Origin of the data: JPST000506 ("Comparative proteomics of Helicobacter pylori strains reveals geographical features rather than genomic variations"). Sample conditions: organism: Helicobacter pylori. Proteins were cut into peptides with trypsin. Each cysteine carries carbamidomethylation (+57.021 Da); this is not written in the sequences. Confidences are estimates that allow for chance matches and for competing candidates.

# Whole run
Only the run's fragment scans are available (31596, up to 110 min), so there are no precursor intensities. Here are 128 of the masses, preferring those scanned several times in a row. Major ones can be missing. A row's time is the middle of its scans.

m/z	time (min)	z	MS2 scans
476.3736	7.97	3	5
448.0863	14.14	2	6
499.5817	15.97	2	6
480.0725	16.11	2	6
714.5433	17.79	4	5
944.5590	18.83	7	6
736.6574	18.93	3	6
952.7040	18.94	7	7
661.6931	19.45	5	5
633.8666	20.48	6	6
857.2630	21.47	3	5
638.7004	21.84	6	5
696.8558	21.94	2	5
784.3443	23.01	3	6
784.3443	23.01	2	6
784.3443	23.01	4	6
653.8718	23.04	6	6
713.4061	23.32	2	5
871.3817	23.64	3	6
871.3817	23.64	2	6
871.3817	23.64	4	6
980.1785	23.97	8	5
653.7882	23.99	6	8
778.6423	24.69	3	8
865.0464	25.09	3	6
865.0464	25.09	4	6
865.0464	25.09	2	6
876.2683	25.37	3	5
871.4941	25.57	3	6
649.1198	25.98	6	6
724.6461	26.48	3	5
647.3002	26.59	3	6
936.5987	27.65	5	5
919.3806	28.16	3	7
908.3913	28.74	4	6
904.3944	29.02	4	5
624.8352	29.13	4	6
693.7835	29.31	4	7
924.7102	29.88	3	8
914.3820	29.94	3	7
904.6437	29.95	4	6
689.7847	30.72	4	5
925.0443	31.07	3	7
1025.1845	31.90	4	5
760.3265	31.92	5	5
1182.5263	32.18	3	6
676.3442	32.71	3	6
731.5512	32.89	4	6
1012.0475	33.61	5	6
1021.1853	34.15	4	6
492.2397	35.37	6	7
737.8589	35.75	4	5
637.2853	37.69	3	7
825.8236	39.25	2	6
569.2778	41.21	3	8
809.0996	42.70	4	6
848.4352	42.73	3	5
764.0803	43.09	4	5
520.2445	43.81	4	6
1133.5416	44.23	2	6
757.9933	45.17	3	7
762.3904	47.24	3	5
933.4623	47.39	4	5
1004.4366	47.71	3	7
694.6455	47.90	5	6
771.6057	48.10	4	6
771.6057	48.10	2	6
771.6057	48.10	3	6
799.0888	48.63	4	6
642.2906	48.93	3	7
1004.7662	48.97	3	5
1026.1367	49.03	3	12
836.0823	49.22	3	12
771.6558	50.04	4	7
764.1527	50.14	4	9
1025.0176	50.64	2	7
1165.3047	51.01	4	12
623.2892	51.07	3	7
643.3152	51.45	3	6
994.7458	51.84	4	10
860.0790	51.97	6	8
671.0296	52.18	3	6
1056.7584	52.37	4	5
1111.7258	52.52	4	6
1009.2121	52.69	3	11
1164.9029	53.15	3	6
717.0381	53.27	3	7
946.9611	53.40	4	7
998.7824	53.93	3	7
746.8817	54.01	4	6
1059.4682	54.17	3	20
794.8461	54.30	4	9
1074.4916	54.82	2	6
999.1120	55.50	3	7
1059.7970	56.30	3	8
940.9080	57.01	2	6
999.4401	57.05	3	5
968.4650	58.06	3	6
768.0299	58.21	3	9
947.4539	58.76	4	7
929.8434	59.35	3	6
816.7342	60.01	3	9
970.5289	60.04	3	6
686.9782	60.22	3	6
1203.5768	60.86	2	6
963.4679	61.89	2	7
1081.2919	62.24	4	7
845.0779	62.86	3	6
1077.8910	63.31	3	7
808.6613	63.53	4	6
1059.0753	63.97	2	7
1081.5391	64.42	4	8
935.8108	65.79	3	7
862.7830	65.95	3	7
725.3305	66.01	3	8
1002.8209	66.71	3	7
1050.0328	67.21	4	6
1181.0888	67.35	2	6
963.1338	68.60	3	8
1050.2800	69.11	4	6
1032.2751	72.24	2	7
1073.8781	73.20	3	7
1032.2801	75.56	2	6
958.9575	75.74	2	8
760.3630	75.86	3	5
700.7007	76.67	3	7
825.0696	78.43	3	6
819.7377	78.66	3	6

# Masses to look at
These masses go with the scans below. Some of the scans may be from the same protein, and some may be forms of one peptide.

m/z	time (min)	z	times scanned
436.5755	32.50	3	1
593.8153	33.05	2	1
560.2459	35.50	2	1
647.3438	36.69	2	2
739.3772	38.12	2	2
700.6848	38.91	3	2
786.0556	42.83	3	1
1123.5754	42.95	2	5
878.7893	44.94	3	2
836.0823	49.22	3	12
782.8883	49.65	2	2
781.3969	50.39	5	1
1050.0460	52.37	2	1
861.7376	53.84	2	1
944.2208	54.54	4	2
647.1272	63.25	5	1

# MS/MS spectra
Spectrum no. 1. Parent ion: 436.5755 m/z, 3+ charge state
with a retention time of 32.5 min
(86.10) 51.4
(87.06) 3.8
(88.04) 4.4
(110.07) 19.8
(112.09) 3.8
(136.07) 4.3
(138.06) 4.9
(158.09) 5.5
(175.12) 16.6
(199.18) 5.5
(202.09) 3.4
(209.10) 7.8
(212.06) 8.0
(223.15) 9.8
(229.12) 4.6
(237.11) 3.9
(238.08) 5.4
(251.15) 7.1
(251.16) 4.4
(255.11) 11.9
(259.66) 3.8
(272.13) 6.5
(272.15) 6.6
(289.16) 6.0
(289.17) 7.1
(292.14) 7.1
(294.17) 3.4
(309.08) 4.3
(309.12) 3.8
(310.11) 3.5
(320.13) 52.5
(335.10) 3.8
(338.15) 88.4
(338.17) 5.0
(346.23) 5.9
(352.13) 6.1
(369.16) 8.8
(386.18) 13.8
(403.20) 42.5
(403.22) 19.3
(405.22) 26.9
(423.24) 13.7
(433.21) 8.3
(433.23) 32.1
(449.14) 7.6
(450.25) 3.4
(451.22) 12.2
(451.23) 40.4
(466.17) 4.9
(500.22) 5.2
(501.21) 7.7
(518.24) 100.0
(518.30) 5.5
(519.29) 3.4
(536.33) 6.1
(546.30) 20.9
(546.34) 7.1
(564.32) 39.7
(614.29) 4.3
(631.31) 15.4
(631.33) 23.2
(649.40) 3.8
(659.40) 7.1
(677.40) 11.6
Likeliest peptide: EAHIILLDNNR - secure
Protein: Iron-sulfur cluster-binding protein (DD776_01115, A0A438W3E0)
Marked peaks: y4 (518.24); b3 (338.15); b3-18 (320.13); immonium L/I (86.10); y3 (403.20); b4 (451.23); b5 (564.32); b4-18 (433.23); b5-18 (546.30); immonium H (110.07); y1 (175.12); y5 (631.31); y3-17 (386.18); a4 (423.24); b6 (677.40); internal HI-28 (223.15); internal AH (209.10); y4-17 (501.21); internal HI (251.15); b6-18 (659.40); y2-17 (272.13); y2 (289.16); y1-17 (158.09); y4-18 (500.22); internal LD (229.12); y5-17 (614.29); immonium N (87.06); immonium R-17 (112.09); a6 (649.40)

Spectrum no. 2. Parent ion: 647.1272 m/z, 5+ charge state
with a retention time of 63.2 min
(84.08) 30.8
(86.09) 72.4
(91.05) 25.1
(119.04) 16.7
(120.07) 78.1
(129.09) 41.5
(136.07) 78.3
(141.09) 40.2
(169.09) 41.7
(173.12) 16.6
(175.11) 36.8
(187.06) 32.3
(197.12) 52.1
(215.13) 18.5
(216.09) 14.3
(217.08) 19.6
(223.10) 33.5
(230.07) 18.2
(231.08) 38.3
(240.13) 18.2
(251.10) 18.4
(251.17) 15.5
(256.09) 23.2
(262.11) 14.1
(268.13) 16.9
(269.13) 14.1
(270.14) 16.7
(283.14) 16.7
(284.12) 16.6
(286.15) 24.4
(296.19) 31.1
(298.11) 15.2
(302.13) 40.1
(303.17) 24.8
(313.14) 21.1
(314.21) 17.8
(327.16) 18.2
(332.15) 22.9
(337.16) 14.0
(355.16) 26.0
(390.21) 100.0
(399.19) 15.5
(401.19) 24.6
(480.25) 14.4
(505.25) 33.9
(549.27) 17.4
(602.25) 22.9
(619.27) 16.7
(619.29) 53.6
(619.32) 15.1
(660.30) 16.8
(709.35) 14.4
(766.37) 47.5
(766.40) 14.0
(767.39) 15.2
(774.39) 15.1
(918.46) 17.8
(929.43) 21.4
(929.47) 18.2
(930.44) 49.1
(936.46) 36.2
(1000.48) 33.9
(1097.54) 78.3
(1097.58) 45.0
Likeliest peptide: LKEDAESYLGESVTEAVITVPAYFNDSQR - probable
Protein: Chaperone protein DnaK (dnaK, P55994)
Marked peaks: y3 (390.21); y9 (1097.54); y5 (619.29); y6 (766.37); b8 (936.46); y4 (505.25); y8 (1000.48); y2 (303.17); y2-17 (286.15); y5-17 (602.25); y7 (929.43); internal VIT (314.21); b8-18 (918.46); y9(2+) (549.27); b5-18(2+) (270.14)

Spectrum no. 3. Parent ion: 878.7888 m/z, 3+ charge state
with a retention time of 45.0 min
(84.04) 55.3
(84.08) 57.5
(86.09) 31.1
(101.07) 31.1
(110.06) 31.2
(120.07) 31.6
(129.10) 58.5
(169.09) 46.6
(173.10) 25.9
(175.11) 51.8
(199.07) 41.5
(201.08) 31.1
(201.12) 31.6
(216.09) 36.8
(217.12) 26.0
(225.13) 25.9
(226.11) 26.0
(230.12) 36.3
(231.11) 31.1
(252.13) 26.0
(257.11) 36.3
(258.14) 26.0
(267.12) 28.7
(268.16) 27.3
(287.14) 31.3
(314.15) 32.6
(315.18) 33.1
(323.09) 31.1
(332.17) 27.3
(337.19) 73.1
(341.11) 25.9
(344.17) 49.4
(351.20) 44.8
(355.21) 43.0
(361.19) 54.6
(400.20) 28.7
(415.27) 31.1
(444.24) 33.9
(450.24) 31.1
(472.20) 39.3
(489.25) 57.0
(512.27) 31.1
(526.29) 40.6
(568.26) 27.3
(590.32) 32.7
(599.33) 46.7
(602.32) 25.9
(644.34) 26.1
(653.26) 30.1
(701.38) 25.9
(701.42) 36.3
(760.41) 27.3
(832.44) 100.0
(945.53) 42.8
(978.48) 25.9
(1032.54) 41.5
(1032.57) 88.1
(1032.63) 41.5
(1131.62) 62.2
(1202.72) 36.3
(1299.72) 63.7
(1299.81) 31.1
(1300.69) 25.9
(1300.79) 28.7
Likeliest peptide: KSQVFSTAEDNQPAVSIMVLQGER - secure
Protein: Chaperone protein DnaK (dnaK, P55994)
Marked peaks: y7 (832.44); y12 (1299.72); y10 (1131.62); immonium K-17 (84.08); y4 (489.25); immonium E-18 (84.04); y3 (361.19); y1 (175.11); y3-17 (344.17); internal PAVSIM (599.33); y6(2+) (351.20); y8 (945.53); y9 (1032.54); y4-17 (472.20); b5 (590.32); y2-17 (287.14); immonium L/I (86.09); immonium Q (101.07); internal SIM (332.17); internal PAV (268.16); b7-18 (760.41); y5 (602.32); y6 (701.38); b9 (978.48)

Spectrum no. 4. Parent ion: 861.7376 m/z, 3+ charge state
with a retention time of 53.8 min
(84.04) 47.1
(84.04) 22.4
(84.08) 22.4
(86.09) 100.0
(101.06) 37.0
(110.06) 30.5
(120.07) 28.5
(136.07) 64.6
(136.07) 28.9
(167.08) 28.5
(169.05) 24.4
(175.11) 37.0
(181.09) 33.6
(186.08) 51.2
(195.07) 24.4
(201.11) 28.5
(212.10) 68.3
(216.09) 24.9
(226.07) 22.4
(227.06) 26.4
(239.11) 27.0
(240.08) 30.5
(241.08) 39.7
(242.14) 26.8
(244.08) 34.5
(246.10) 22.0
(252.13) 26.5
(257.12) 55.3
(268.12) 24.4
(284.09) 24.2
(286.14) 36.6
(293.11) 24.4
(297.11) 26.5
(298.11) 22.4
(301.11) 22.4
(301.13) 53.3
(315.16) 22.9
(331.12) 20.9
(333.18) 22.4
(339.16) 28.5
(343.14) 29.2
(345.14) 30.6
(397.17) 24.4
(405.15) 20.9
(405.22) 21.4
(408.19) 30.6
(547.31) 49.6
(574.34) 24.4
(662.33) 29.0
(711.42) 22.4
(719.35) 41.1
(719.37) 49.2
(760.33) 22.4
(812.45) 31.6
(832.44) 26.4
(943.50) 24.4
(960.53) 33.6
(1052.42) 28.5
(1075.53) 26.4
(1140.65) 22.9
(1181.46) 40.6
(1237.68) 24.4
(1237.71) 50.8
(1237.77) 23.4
Likeliest peptide: YHSDQEYEEIITDQLGDMQLR - probable
Protein: Iron-sulfur cluster-binding protein (DD776_01115, A0A438W3E0)
Marked peaks: b2 (301.13); y4 (547.31); y6 (719.35); b9 (1181.46); y8 (960.53); y5 (662.33); immonium Y (136.07); b8 (1052.42); y7 (832.44); y9 (1075.53); y8-17 (943.50); immonium E-18 (84.04)

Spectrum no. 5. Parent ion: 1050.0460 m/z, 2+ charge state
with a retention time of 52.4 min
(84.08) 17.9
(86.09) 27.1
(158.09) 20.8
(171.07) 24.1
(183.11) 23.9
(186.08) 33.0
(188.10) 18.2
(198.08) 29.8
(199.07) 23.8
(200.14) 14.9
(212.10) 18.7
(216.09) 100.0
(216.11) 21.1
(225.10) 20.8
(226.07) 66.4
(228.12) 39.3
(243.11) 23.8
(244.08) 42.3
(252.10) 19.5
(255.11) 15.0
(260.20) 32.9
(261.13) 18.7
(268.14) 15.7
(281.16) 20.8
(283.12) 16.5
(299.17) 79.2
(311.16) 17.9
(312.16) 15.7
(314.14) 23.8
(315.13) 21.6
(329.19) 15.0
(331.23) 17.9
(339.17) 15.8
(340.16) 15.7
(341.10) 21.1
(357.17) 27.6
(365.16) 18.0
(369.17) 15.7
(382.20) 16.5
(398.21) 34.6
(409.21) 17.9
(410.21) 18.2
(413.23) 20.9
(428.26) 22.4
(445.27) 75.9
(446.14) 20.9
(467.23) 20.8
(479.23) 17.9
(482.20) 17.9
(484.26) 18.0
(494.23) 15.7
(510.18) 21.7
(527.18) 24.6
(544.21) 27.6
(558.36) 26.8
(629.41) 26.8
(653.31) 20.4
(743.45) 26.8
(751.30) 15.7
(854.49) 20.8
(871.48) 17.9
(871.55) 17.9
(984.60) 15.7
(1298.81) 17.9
Likeliest peptide: TNLNENDANEIQNAINALK - secure
Protein: Chaperone protein DnaK (dnaK, P55994)
Marked peaks: y4 (445.27); y2 (260.20); internal LNE (357.17); y7 (743.45); y5 (558.36); y6 (629.41); b2-17 (199.07); y4-17 (428.26); internal ANE (315.13); b2 (216.11); y8-17 (854.49); a2 (188.10); b3-18 (311.16); y3 (331.23); y8 (871.48); internal LNE-18 (339.17); y9 (984.60); b3-17 (312.16); b3 (329.19)

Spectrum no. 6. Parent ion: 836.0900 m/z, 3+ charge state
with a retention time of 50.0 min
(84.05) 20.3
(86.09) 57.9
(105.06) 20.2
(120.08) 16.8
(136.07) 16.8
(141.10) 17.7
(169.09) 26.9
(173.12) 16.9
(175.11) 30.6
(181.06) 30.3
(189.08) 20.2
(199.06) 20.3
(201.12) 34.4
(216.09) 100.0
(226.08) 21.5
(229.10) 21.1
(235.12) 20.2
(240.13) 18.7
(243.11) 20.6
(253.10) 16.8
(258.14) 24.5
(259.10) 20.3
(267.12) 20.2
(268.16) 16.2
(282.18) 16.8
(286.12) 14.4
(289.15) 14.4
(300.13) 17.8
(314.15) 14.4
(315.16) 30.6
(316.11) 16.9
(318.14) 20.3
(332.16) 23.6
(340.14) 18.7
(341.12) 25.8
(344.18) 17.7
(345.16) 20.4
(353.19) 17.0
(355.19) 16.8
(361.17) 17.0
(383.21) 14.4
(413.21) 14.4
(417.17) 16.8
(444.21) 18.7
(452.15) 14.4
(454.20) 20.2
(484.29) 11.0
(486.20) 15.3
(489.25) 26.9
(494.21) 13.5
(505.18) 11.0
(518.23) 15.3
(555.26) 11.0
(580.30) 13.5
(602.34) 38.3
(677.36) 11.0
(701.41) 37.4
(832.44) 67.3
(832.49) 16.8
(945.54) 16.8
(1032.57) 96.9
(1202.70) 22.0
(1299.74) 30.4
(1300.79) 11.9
Relative to scan 3, the neutral mass is about 128.10 Da lighter. The peaks in common include scan 3's y1, y4, y7, y8 and y12.
Likeliest peptide: SQVFSTAEDNQPAVSIMVLQGER - secure
Protein: Chaperone protein DnaK (dnaK, P55994)
Marked peaks: b2 (216.09); y9 (1032.57); y7 (832.44); y5 (602.34); y6 (701.41); y1 (175.11); b3 (315.16); y12 (1299.74); y4 (489.25); internal SIM (332.16); y11 (1202.70); immonium E-18 (84.05); b2-17 (199.06); immonium F (120.08); internal TAED (417.17); y8 (945.54)

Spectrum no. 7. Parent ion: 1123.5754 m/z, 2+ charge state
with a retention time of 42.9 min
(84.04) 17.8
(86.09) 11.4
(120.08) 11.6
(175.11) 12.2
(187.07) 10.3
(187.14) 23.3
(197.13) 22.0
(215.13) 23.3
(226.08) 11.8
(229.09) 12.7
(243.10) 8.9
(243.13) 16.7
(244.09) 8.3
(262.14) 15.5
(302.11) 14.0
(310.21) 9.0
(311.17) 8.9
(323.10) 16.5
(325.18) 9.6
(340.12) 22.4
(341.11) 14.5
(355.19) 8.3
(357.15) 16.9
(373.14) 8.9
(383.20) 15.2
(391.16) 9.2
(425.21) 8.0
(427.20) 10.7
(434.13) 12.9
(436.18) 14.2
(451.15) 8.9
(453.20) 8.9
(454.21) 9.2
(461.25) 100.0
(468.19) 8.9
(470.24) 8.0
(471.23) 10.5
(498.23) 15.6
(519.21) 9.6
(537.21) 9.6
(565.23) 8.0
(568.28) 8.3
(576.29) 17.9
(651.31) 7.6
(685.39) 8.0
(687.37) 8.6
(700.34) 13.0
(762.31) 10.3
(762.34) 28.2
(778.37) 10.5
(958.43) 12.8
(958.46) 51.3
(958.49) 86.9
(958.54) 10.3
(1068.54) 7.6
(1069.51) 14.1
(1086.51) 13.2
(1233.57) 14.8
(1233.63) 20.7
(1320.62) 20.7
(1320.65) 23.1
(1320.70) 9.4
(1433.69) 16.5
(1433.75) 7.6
Likeliest peptide: ITLENNQLSFQPVGEDAQSR - secure
Protein: Large ribosomal subunit protein uL6 (rplF, P56034)
Marked peaks: y4 (461.25); y9 (958.46); y7 (762.34); a2 (187.14); b2 (215.13); b2-18 (197.13); y12 (1320.62); y5 (576.29); immonium E-18 (84.04); internal NNQ (357.15); y13 (1433.69); y2 (262.14); y11 (1233.57); y10-17 (1069.51); y10 (1086.51); immonium F (120.08); immonium L/I (86.09); internal QPV (325.18); b3-18 (310.21); internal GEDA (373.14); internal NNQL (470.24); y10-18 (1068.54)

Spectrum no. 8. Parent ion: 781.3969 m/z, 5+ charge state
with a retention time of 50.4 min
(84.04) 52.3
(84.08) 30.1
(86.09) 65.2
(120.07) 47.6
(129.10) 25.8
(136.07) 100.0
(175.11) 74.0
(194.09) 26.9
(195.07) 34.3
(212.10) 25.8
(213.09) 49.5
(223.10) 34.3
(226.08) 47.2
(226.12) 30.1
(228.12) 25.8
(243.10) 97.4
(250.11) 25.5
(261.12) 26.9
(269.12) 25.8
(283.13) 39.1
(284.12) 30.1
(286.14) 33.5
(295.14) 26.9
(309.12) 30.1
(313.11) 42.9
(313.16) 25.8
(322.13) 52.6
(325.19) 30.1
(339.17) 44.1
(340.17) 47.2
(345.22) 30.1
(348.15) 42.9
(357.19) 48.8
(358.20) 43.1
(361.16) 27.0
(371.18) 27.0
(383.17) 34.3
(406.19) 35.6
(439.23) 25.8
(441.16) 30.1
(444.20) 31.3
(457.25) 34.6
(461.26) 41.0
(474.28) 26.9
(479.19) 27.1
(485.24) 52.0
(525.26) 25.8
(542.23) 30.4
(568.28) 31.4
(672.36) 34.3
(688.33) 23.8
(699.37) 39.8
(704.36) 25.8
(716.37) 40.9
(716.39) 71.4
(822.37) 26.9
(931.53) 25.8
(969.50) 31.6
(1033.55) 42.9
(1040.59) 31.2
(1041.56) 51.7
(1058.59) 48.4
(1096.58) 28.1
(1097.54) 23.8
Likeliest peptide: KNNPYSPQGIETNYYLNQNSYNQIQTINQELGR at M+1 - outside chance; alternatively KNNPYSPQGIETNYYLNQNTYNQVQTINQELGR at M+1 - outside chance; alternatively KNNPYSPQGIETNYYLNQNSYN(+0.98)QIQTINQELGR - outside chance
Protein: a variant or close relative of Adhesin-binding fucosylated histo-blood group antigen (babB, Q7WV71), if the peptide is right
Marked peaks for the first candidate: y1 (175.11); immonium E-18 (84.04); b9-17(2+) (485.24); y9-17 (1041.56); b3 (357.19); y9 (1058.59); b3-17 (340.17); b3-18 (339.17); internal PYS (348.15); y6 (716.37); y4-17 (457.25); b2-17 (226.12); y3 (345.22); internal NSYN (479.19); y4 (474.28); internal PQGIE (525.26); b6 (704.36)

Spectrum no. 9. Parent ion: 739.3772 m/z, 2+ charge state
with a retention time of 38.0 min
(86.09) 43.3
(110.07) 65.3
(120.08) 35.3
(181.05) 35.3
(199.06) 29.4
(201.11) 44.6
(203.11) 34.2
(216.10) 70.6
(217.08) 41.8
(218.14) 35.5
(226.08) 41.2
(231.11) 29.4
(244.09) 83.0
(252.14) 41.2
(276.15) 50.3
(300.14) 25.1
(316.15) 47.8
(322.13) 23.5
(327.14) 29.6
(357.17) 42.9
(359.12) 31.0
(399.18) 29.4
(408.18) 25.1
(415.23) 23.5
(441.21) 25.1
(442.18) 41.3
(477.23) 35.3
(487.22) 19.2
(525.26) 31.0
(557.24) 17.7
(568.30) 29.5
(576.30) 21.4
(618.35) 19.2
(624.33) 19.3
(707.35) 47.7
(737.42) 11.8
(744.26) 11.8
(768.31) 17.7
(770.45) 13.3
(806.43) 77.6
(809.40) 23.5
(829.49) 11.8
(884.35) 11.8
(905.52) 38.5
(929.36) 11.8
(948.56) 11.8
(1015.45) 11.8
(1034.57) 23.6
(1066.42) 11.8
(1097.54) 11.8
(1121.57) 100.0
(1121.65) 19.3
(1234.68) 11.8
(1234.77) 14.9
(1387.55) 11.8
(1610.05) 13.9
Likeliest peptide: NEISEVVMVGGSTR - secure
Protein: Chaperone protein DnaK (dnaK, P55994)
Marked peaks: y11 (1121.57); b2 (244.09); y8 (806.43); a2 (216.10); y7 (707.35); b3 (357.17); b2-18 (226.08); y9 (905.52); y5 (477.23); y10 (1034.57); internal SEVV (415.23); y6 (576.30); b11-18 (1097.54); y12 (1234.68)

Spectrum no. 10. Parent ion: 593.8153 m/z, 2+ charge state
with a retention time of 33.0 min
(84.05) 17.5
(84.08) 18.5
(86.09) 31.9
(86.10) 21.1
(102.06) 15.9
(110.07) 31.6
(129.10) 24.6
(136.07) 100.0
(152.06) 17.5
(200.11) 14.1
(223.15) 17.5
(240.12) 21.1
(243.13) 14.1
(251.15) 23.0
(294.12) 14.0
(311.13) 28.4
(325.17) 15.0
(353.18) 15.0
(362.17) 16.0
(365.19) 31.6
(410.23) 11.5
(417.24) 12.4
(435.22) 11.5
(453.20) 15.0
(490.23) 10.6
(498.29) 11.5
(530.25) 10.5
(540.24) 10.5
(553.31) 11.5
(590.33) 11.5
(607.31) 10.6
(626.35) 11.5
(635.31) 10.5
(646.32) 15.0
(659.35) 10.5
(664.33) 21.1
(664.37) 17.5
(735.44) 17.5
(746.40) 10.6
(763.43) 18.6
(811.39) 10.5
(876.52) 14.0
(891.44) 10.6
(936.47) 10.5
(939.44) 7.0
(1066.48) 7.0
Likeliest peptide: VQHLEGVIYE - secure
Protein: Iron-sulfur cluster-binding protein (DD776_01115, A0A438W3E0)
Marked peaks: immonium Y (136.07); b3 (365.19); y2 (311.13); b6 (664.33); b7 (763.43); immonium E-18 (84.05); immonium E (102.06); b6-18 (646.32); b8 (876.52); b5 (607.31); b7-17 (746.40)

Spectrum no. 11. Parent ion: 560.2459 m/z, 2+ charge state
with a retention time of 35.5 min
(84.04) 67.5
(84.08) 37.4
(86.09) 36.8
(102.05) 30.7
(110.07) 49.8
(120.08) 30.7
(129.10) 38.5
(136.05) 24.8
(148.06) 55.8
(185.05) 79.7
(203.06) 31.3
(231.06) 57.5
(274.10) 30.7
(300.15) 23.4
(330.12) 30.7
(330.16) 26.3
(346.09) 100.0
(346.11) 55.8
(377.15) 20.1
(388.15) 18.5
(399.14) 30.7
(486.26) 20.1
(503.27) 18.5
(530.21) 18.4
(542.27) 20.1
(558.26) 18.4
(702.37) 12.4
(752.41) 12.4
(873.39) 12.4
Likeliest peptide: DDDVIDAEVE - probable
Protein: Chaperone protein DnaK (dnaK, P55994)
Marked peaks: b3 (346.09); immonium E-18 (84.04); b2 (231.06); y1 (148.06); immonium L/I (86.09); a2 (203.06); b5 (558.26)

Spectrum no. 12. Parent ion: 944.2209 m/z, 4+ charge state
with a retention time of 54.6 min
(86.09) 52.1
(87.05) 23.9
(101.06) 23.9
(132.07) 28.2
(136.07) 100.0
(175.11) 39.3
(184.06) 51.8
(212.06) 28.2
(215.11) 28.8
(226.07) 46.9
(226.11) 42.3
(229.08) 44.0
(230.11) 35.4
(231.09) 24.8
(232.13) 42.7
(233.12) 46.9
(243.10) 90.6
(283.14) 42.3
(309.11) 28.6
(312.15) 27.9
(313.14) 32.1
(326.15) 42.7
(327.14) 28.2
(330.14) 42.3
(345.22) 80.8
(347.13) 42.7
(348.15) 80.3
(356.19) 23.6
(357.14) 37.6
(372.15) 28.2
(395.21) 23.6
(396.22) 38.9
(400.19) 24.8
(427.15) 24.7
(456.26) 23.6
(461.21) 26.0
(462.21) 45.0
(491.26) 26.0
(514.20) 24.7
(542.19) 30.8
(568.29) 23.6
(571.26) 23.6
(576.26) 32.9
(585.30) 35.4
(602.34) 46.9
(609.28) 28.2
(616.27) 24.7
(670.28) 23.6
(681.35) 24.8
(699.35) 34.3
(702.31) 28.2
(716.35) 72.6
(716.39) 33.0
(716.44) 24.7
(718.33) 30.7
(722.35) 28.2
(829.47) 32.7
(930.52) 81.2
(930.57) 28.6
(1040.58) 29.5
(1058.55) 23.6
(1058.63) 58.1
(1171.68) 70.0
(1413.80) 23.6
Likeliest peptide: NNPYSPQGIETNYYLNQNSYNQIQTINQELGR - favoured; alternatively NNPYSPQGIETNYYLNQNTYNQVQTINQELGR - outside chance
More than one peptide fits the precursor and some of the fragments.
Protein: a variant or close relative of Adhesin-binding fucosylated histo-blood group antigen (babB, Q7WV71), if the peptide is right
Marked peaks for the first candidate: y8 (930.52); y3 (345.22); y6 (716.35); y10 (1171.68); y5 (602.34); internal NPYS (462.21); y2 (232.13); b3 (326.15); y5-17 (585.30); y6-17 (699.35); b5 (576.26); y7 (829.47); y9-18 (1040.58); y2-17 (215.11); b3-17 (309.11); b2-17 (212.06); y4-18 (456.26); y9 (1058.55); y12 (1413.80)

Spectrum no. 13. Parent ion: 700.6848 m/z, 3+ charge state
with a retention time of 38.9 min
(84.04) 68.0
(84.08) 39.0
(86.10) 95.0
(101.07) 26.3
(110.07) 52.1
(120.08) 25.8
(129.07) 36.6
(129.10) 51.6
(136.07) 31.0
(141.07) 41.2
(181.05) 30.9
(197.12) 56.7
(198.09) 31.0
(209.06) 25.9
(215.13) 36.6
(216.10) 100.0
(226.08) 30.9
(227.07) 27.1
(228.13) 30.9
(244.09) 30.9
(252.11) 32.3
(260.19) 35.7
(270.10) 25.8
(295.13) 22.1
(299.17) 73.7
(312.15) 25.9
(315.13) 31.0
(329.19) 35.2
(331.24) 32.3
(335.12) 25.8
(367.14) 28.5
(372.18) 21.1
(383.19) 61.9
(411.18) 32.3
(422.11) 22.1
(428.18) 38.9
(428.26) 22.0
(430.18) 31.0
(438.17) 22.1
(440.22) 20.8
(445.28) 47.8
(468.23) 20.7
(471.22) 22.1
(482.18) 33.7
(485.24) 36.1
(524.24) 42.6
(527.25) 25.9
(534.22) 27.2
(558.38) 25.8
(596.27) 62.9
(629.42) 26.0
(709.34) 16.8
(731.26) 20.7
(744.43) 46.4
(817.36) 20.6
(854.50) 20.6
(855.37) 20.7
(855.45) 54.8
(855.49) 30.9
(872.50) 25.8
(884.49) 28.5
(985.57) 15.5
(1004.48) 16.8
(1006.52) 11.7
Against scan 5, the neutral mass is about 0.96 Da heavier. Shared peaks include that scan's b3, y2, y3, y4, y5 and y6. Moved by the same mass: that scan's y9 to 985.57.
Likeliest peptide: TNLNENDANEIQN(+0.98)AINALK - secure
Protein: Chaperone protein DnaK (dnaK, P55994)
Marked peaks: b2 (216.10); immonium L/I (86.10); internal AIN (299.17); immonium E-18 (84.04); y8-17 (855.45); y1-18 (129.10); y4 (445.28); y7 (744.43); immonium K-17 (84.08); internal NEIQ (485.24); y2 (260.19); b3 (329.19); y3 (331.24); b2-18 (198.09); internal ANE (315.13); y6 (629.42); b3-17 (312.15); y5 (558.38); y8 (872.50); internal NLNE (471.22); y4-17 (428.26); b8-17 (855.37); y9 (985.57)

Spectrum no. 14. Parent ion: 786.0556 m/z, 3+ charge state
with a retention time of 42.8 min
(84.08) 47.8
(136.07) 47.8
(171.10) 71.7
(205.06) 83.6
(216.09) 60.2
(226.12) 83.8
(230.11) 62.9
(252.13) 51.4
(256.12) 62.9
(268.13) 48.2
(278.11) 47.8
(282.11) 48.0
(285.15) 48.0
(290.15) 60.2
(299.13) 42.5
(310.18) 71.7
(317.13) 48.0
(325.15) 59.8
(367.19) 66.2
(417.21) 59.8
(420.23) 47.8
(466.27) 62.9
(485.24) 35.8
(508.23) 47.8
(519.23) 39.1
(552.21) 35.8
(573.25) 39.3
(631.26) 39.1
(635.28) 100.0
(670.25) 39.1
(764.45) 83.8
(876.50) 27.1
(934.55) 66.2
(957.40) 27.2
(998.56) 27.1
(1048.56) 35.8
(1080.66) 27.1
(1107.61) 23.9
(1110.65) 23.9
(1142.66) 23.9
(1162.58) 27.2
Likeliest peptide: M(+15.99)GIVSSQTNN(+0.98)GAMNGIGIQVGYK - favoured; alternatively M(+15.99)GIVSSQTN(+0.98)NGAMNGIGIQVGYK - outside chance; alternatively M(+15.99)GIVSSQTNNGAMNGIGIQVGYK at M+1 - outside chance
The extra dalton could be deamidation or an isotope peak.
Protein: Adhesin-binding fucosylated histo-blood group antigen (babB, Q7WV71)
Marked peaks for the first candidate: y7 (764.45); b2 (205.06); y2 (310.18); y3 (367.19); y9 (934.55); y4 (466.27); a3 (290.15); b4 (417.21); internal NGI (285.15); b6-18 (573.25); y10 (1048.56); y11-17 (1162.58)

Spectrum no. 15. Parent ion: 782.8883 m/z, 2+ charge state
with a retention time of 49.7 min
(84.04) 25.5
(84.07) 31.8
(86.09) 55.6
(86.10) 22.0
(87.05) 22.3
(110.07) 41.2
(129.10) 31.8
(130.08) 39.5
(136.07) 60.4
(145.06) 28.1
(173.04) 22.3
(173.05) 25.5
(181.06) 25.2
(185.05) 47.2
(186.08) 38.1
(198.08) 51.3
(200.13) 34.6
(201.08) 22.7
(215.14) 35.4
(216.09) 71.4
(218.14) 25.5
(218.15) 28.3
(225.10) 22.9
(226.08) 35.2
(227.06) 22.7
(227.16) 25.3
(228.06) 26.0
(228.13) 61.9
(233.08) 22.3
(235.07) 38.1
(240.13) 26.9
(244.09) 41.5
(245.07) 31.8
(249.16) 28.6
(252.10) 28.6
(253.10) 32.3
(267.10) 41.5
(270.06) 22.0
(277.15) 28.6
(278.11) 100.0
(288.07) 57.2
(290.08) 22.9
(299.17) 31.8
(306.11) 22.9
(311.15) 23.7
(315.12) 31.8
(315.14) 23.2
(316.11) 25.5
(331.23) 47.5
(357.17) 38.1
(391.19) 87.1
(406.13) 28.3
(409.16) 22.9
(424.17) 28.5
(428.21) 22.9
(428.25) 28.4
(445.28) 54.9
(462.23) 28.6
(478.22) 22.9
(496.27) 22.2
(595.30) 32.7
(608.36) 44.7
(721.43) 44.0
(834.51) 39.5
Likeliest peptide: DGDEANEIIYNLAK - secure
Protein: Iron-sulfur cluster-binding protein (DD776_01115, A0A438W3E0)
Marked peaks: b3 (288.07); y4 (445.28); y3 (331.23); y5 (608.36); y6 (721.43); y7 (834.51); y4-17 (428.25); y2 (218.15); a2 (145.06); b2 (173.05); immonium L/I (86.10)

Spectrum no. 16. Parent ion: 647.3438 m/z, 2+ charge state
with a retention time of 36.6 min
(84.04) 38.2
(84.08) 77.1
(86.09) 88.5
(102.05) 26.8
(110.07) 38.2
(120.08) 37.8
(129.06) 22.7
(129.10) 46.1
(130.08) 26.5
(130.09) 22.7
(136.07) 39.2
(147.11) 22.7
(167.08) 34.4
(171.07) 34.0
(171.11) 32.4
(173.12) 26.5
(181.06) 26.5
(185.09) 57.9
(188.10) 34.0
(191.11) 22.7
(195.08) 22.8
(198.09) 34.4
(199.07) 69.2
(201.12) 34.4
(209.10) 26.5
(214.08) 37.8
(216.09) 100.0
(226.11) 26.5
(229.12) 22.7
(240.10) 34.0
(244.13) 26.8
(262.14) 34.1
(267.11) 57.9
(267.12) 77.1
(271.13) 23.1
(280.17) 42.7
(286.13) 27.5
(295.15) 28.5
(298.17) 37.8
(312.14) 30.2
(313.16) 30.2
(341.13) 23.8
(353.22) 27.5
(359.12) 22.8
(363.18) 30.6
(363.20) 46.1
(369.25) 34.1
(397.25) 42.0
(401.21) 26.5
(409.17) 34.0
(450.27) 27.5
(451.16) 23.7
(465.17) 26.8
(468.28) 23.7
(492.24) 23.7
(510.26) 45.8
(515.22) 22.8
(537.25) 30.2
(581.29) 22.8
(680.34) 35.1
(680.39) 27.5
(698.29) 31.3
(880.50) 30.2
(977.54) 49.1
Likeliest peptide: NTTPSIVAFTDK - secure
Protein: Chaperone protein DnaK (dnaK, P55994)
Marked peaks: b2 (216.09); immonium L/I (86.09); immonium K-17 (84.08); b2-17 (199.07); y9 (977.54); y1-18 (129.10); y4 (510.26); internal PSI-18 (280.17); internal PSIV (397.25); internal PSI (298.17); y6 (680.34); b2-18 (198.09); y2 (262.14); a2 (188.10); y3 (363.18); y8 (880.50); y2-18 (244.13); internal PSIVA (468.28); y4-18 (492.24); y5 (581.29); y1-17 (130.09); y1 (147.11)

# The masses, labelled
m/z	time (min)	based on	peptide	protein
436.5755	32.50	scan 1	EAHIILLDNNR	Iron-sulfur cluster-binding protein (A0A438W3E0)
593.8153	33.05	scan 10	VQHLEGVIYE	Iron-sulfur cluster-binding protein (A0A438W3E0)
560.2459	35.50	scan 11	DDDVIDAEVE	dnaK
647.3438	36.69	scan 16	NTTPSIVAFTDK	dnaK
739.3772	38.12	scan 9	NEISEVVMVGGSTR	dnaK
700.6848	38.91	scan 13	TNLNENDANEIQN(+0.98)AINALK	dnaK
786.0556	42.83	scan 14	M(+15.99)GIVSSQTNN(+0.98)GAMNGIGIQVGYK (uncertain)	babB
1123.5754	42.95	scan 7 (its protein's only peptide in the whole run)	ITLENNQLSFQPVGEDAQSR	rplF (rests on one peptide)
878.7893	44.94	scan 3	KSQVFSTAEDNQPAVSIMVLQGER	dnaK
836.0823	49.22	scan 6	SQVFSTAEDNQPAVSIMVLQGER	dnaK
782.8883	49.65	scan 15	DGDEANEIIYNLAK	Iron-sulfur cluster-binding protein (A0A438W3E0)
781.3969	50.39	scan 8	KNNPYSPQGIETNYYLNQNSYNQIQTINQELGR at M+1 (only a guess)	a variant or close relative of babB, if the peptide is right
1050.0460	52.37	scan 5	TNLNENDANEIQNAINALK	dnaK
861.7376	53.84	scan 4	YHSDQEYEEIITDQLGDMQLR	Iron-sulfur cluster-binding protein (A0A438W3E0)
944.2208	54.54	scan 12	NNPYSPQGIETNYYLNQNSYNQIQTINQELGR (uncertain)	a variant or close relative of babB, if the peptide is right
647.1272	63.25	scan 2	LKEDAESYLGESVTEAVITVPAYFNDSQR	dnaK

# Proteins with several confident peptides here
- Scans 1, 4, 10 and 15: 4 peptides of Iron-sulfur cluster-binding protein (DD776_01115, A0A438W3E0). These scans cover residues 4-24, 90-103, 289-299 and 472-481 of its 481 residues.
- Scans 2, 3, 5, 6, 9, 11, 13 and 16: 7 peptides of Chaperone protein DnaK (dnaK, P55994). These scans cover residues 34-45, 122-150, 326-339, 416-439, 549-567 and 611-620 of its 620 residues.